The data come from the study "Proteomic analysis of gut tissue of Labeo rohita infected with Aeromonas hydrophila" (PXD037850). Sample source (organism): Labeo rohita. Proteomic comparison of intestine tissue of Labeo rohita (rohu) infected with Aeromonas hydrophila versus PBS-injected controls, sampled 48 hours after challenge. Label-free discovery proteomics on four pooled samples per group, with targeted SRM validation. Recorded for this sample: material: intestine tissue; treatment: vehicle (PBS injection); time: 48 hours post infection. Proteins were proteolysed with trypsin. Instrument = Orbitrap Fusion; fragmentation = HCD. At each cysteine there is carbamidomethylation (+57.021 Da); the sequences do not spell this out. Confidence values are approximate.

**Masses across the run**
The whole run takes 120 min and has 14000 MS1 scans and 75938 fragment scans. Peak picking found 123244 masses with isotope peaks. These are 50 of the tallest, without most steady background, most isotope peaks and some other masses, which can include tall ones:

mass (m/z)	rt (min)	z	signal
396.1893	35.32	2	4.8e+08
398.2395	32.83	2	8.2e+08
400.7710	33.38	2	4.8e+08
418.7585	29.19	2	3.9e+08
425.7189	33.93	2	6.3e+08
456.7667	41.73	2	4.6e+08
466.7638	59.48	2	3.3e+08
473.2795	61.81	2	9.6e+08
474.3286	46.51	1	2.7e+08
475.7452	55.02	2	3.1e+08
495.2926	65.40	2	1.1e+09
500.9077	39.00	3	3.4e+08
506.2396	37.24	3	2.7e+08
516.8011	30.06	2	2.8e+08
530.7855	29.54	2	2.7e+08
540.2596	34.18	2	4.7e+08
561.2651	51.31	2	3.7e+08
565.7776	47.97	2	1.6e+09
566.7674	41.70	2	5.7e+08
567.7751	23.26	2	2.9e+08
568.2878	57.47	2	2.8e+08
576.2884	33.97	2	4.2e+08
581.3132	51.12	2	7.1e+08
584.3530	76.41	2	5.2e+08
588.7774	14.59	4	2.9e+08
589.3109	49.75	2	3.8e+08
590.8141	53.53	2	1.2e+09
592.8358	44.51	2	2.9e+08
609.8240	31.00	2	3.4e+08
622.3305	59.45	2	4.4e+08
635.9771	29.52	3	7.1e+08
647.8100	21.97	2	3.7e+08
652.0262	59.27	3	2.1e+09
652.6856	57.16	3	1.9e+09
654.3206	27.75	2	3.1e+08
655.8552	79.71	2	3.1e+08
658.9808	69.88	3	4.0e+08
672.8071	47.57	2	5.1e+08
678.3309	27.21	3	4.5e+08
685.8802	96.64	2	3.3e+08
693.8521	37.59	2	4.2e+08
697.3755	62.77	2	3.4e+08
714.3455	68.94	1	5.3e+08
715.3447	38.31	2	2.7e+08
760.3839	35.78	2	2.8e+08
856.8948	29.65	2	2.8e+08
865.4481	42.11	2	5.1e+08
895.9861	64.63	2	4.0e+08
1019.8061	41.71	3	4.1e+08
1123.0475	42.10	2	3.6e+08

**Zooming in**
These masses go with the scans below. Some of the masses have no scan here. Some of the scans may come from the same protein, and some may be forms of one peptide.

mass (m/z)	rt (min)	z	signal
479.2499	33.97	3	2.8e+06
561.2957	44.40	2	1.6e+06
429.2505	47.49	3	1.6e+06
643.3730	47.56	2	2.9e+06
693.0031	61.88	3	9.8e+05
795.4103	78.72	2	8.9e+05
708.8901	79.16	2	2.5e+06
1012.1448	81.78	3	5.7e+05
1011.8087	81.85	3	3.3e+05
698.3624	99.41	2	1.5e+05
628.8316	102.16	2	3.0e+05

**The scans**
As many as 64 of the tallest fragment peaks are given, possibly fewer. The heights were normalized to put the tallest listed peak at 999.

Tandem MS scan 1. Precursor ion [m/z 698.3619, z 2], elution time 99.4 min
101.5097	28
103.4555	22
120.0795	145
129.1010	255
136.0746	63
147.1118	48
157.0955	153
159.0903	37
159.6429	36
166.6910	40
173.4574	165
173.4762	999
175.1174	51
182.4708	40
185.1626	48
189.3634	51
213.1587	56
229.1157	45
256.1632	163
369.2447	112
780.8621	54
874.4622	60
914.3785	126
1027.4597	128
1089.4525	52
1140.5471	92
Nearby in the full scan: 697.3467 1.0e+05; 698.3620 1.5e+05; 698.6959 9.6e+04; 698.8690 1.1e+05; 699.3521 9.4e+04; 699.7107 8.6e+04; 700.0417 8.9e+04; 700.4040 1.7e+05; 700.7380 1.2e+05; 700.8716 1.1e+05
First choice: [+43.0058]-IVLLDCSLEYK, strong, 85%; alternatively other, very weak, 15%
Annotated peaks: a1 129.1010; Y immonium 136.0746; y1 147.1118; b1 157.0955; b2 256.1632; b3 369.2447; y7 914.3785; y8 1027.4597; y9 1140.5471

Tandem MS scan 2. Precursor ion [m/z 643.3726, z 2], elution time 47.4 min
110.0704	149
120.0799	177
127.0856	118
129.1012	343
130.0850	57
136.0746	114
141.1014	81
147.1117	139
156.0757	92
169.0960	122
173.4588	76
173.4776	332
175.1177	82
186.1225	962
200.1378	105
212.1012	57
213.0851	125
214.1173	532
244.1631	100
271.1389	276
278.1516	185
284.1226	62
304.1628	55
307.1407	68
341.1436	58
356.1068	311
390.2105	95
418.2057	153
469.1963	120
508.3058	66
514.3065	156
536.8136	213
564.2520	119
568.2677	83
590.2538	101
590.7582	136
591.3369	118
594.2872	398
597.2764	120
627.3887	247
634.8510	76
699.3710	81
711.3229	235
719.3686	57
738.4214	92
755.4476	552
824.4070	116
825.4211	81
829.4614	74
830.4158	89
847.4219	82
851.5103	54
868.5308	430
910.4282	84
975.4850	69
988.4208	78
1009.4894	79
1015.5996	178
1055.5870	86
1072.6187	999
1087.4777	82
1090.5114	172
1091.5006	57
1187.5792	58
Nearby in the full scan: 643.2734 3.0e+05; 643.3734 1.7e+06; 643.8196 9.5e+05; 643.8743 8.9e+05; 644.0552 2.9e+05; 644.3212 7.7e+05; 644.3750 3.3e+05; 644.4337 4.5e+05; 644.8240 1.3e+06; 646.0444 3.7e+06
First choice: NVGFIQLNRPK, very strong, 99%
Annotated peaks: F immonium 120.0799; y1-H2O 129.1012; y1-NH3 130.0850; y1 147.1117; a2 186.1225; b2 214.1173; y2 244.1631; b3 271.1389; internal VGF 304.1628; a4 390.2105; b4 418.2057; y8 2+ 508.3058; y4 514.3065; y9 2+ 536.8136; y5 627.3887; prec-NH3 2+ 634.8510; y6-NH3 738.4214; y6 755.4476; y7-NH3 851.5103; y7 868.5308; y8 1015.5996; y9-NH3 1055.5870; y9 1072.6187
Probably mixed in: VPDQQVNLDMK (2+, m/z 643.82): y2 278.1516; b5 568.2677; y6 719.3686; y8 975.4850; b9 1009.4894; y9 1090.5114

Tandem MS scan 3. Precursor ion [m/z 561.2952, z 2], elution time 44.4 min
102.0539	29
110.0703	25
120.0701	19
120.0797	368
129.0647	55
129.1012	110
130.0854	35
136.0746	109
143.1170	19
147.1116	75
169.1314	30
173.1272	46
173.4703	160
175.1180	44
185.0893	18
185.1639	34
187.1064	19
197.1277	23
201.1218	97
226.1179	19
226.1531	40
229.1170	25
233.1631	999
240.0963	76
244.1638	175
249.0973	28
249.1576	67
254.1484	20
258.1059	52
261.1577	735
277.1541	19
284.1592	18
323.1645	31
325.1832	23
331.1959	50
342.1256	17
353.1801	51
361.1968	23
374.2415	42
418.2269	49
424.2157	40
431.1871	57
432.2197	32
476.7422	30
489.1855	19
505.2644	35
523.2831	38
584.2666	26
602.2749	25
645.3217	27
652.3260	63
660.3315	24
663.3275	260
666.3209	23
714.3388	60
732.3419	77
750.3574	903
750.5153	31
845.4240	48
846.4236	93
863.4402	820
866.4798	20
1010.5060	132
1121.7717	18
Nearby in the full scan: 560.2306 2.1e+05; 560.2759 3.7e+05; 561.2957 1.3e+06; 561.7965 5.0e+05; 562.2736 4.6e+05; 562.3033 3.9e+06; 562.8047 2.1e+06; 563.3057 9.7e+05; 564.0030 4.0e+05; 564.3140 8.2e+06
First choice: EQLVEVYNK, very strong, 99%
Annotated peaks: a1 102.0539; y1-H2O 129.1012; y1-NH3 130.0854; Y immonium 136.0746; y1 147.1116; b2-H2O 240.0963; b2 258.1059; b3-H2O 353.1801; y3 424.2157; y4 523.2831; y5 652.3260

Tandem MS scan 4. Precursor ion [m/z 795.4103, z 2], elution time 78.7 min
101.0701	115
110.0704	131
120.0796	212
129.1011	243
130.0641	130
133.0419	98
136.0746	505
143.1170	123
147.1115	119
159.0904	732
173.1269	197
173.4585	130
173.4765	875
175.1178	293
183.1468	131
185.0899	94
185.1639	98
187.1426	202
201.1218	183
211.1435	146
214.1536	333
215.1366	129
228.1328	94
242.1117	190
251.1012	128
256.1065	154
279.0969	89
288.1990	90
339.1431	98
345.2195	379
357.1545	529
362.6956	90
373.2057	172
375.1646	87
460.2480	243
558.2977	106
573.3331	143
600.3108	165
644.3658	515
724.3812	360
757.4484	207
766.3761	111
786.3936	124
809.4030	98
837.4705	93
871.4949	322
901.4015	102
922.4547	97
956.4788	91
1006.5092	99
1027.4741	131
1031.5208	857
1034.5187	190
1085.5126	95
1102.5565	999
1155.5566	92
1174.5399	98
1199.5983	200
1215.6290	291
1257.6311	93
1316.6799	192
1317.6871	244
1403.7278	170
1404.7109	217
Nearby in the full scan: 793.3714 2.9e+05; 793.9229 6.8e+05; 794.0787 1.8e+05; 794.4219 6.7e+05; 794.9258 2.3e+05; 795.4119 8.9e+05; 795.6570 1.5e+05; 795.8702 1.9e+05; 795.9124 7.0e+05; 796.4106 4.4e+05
First choice: WSTLACNIALDAVR, very strong, 99%
Annotated peaks: C(cam) immonium 133.0419; W immonium 159.0904; y1 175.1178; internal TL-CO 187.1426; internal TL 215.1366; internal NI 228.1328; b2-H2O 256.1065; y3 345.2195; b3-H2O 357.1545; internal STLA 373.2057; b3 375.1646; y4 460.2480; y5 573.3331; y6 644.3658; y7 757.4484; prec-H2O 2+ 786.3936; y8 871.4949; y9 1031.5208; y10-NH3 1085.5126; y10 1102.5565; y11 1215.6290; y12 1316.6799; y12 isotope 1317.6871; y13 1403.7278

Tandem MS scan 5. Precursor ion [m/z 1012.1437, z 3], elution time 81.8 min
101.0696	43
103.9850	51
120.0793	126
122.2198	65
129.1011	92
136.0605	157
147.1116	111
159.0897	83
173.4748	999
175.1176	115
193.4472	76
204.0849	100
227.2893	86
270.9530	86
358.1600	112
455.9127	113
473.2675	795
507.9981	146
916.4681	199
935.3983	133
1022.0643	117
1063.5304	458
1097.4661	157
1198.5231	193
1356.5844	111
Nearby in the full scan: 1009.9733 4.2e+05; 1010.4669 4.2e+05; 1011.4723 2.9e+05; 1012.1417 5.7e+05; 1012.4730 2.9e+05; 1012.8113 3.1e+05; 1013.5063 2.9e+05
First choice: KGDTVSCWYTGTLEDGTVFDTNIPASAK selected as M+1, strong, 90%
Annotated peaks: F immonium 120.0793; y1-H2O 129.1011; y1 147.1116; W immonium 159.0897; internal LED 358.1600; y5 473.2675; y9 916.4681; y10 1063.5304; b9 1097.4661; b10 1198.5231; b12 1356.5844

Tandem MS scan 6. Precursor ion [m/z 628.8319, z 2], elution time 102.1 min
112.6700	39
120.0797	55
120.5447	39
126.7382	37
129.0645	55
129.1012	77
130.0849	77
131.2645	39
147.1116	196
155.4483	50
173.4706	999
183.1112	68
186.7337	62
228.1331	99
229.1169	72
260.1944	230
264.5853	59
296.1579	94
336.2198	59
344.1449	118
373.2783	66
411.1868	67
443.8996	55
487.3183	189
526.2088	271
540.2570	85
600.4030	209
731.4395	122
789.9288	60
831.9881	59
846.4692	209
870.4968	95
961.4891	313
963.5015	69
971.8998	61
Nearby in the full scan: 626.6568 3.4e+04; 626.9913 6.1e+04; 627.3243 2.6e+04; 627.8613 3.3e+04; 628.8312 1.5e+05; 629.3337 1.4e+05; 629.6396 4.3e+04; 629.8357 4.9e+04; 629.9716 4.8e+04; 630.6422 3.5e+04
First choice: [-17.0265]-QALDDMLNILK, very strong, 99%
Annotated peaks: y1-H2O 129.1012; y1-NH3 130.0849; y1 147.1116; internal LN 228.1331; internal LD 229.1169; y2 260.1944; b3 296.1579; internal LDD 344.1449; y3 373.2783; b4 411.1868; y4 487.3183; b5 526.2088; y5 600.4030; y6 731.4395; y7 846.4692; y8 961.4891

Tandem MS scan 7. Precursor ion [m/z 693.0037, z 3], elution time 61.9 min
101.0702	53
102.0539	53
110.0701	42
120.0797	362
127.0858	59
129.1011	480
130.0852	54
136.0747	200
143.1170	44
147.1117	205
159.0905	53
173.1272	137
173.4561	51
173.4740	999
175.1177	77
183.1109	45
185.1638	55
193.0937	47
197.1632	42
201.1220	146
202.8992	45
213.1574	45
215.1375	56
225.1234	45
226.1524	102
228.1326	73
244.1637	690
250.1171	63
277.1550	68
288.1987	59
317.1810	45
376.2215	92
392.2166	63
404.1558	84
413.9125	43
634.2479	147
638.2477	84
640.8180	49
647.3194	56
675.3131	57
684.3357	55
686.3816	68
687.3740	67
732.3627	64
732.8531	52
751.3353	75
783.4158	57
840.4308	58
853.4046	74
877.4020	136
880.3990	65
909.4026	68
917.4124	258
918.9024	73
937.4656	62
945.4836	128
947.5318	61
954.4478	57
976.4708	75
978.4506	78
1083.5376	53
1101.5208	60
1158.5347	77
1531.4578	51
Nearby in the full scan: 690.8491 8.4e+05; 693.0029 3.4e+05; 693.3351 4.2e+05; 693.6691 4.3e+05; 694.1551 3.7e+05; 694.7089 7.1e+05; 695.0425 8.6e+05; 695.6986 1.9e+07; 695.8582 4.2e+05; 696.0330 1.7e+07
First choice: KIGDEYFTFVTECKDPK, strong, 90%
Annotated peaks: E immonium 102.0539; F immonium 120.0797; y1-H2O 129.1011; y1-NH3 130.0852; Y immonium 136.0747; y1 147.1117; y2-H2O 226.1524; y2 244.1637; internal CKD 404.1558; y5 647.3194; b7 853.4046; y7 877.4020; y15-H2O 2+ 909.4026; b15 2+ 917.4124; b8 954.4478; y8 976.4708; b9 1101.5208

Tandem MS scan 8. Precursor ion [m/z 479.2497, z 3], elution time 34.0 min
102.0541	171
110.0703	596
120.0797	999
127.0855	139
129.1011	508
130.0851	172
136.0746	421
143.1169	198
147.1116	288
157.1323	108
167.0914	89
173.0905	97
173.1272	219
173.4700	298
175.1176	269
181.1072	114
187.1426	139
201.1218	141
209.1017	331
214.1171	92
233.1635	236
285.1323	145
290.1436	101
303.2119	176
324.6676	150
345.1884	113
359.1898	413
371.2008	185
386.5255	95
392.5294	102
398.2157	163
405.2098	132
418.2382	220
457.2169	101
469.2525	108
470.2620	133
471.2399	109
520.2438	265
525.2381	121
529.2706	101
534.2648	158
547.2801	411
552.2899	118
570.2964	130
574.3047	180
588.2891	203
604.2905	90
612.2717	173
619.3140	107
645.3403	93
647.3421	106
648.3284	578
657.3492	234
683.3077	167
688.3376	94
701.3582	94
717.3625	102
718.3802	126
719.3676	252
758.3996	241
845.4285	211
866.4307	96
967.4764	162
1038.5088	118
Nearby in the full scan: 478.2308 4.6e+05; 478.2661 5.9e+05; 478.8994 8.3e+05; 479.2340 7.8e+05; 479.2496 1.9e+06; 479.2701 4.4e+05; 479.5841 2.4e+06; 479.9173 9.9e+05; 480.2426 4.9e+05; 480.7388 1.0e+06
First choice: LFHATFATEDRK, very strong, 99%
Annotated peaks: E immonium 102.0541; H immonium 110.0703; F immonium 120.0797; y1-H2O 129.1011; y1-NH3 130.0851; y1 147.1116; internal AT 173.0905; internal HA-CO 181.1072; internal HA 209.1017; a2 233.1635; internal FH 285.1323; y2 303.2119; y5 2+ 324.6676; b6 2+ 359.1898; y10 3+ 392.5294; b3 398.2157; y3 418.2382; internal FHAT 457.2169; b4 469.2525; y4-H2O 529.2706; y4 547.2801; b5-H2O 552.2899; b5 570.2964; y10 2+ 588.2891; y5 648.3284; y6-H2O 701.3582; b6 717.3625; y6 719.3676; y7 866.4307; y8 967.4764; y9 1038.5088

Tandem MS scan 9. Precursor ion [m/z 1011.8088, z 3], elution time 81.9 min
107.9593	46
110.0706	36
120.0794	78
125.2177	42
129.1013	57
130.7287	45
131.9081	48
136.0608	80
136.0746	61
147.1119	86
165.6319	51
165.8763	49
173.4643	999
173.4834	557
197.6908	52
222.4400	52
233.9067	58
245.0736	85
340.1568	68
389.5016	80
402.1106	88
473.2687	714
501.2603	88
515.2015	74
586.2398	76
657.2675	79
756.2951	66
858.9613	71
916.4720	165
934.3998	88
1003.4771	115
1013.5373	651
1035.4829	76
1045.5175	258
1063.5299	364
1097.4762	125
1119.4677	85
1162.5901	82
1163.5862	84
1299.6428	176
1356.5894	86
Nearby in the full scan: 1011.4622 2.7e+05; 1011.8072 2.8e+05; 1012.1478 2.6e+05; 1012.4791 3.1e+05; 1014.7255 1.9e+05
First choice: KGDTVSCWYTGTLEDGTVFDTNIPASAK, strong, 90%
Annotated peaks: F immonium 120.0794; y1-H2O 129.1013; Y immonium 136.0746; y1 147.1119; y5 473.2687; b5 501.2603; y9 916.4720; b8 934.3998; y10-H2O 1045.5175; y10 1063.5299; b9 1097.4762; y11 1162.5901; y11 isotope 1163.5862; b12 1356.5894

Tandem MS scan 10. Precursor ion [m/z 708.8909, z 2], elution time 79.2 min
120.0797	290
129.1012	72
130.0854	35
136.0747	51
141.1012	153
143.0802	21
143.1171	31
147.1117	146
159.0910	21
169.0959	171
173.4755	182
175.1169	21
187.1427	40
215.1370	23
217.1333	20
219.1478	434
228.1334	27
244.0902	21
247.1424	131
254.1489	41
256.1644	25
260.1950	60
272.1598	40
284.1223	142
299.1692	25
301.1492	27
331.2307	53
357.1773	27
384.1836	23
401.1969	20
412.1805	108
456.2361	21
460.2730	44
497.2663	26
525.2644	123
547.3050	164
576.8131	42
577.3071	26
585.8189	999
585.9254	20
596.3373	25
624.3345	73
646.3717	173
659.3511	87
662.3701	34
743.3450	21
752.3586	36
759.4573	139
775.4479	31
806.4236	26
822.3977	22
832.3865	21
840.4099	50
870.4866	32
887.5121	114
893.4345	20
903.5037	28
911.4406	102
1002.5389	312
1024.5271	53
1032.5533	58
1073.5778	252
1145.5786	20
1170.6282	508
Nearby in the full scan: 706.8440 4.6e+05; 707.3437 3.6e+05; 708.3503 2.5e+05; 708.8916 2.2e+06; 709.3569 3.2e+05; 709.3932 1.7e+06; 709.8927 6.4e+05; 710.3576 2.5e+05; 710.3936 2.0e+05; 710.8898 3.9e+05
First choice: VFPADQLVSEAIK, very strong, 99%
Annotated peaks: F immonium 120.0797; y1-H2O 129.1012; y1-NH3 130.0854; internal PA-CO 141.1012; y1 147.1117; internal PA 169.0959; a2 219.1478; internal DQ 244.0902; b2 247.1424; y2 260.1950; internal PAD 284.1223; y3 331.2307; internal DQL 357.1773; internal SEAI 401.1969; internal PADQ 412.1805; y4 460.2730; internal PADQL 525.2644; y5 547.3050; y11-H2O 2+ 576.8131; y11-NH3 2+ 577.3071; y11 2+ 585.8189; internal PADQLV 624.3345; y6 646.3717; y12 2+ 659.3511; y7 759.4573; y8-NH3 870.4866; y8 887.5121; y9 1002.5389; y10 1073.5778; y11 1170.6282

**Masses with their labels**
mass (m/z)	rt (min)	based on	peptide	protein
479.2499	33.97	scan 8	LFHATFATEDRK	Enoyl-CoA hydratase, mitochondrial (A0ABQ8M4J2)
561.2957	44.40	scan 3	EQLVEVYNK	peptidylprolyl isomerase (A0ABQ8LR22)
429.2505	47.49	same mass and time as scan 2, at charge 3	NVGFIQLNRPK	Enoyl-CoA hydratase, mitochondrial (A0ABQ8M4J2)
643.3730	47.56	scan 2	NVGFIQLNRPK	Enoyl-CoA hydratase, mitochondrial (A0ABQ8M4J2)
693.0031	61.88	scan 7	KIGDEYFTFVTECKDPK	T-complex protein 1 subunit gamma (A0A498NIH7)
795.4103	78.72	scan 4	WSTLACNIALDAVR	T-complex protein 1 subunit gamma (A0A498NIH7)
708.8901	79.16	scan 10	VFPADQLVSEAIK	Enoyl-CoA hydratase, mitochondrial (A0ABQ8M4J2)
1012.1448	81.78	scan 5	KGDTVSCWYTGTLEDGTVFDTNIPASAK selected as M+1	peptidylprolyl isomerase (A0ABQ8LR22)
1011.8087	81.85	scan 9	KGDTVSCWYTGTLEDGTVFDTNIPASAK	peptidylprolyl isomerase (A0ABQ8LR22)
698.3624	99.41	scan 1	[+43.0058]-IVLLDCSLEYK	T-complex protein 1 subunit gamma (A0A498NIH7)
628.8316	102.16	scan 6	[-17.0265]-QALDDMLNILK	T-complex protein 1 subunit gamma (A0A498NIH7)

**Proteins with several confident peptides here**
- Scans 1, 4, 6 and 7: 4 peptides of T-complex protein 1 subunit gamma (ROHU_016827, A0A498NIH7). These scans cover residues 114-124, 154-167, 224-234 and 340-356 of its 529 residues.
- Scans 2, 8 and 10: 3 peptides of Enoyl-CoA hydratase, mitochondrial (H4Q32_009207, A0ABQ8M4J2). These scans cover residues 47-57, 213-225 and 257-268 of its 285 residues.
- Scans 3, 5 and 9: 2 peptides of peptidylprolyl isomerase (H4Q32_015258, A0ABQ8LR22). These scans cover residues 56-64 and 123-150 of its 219 residues.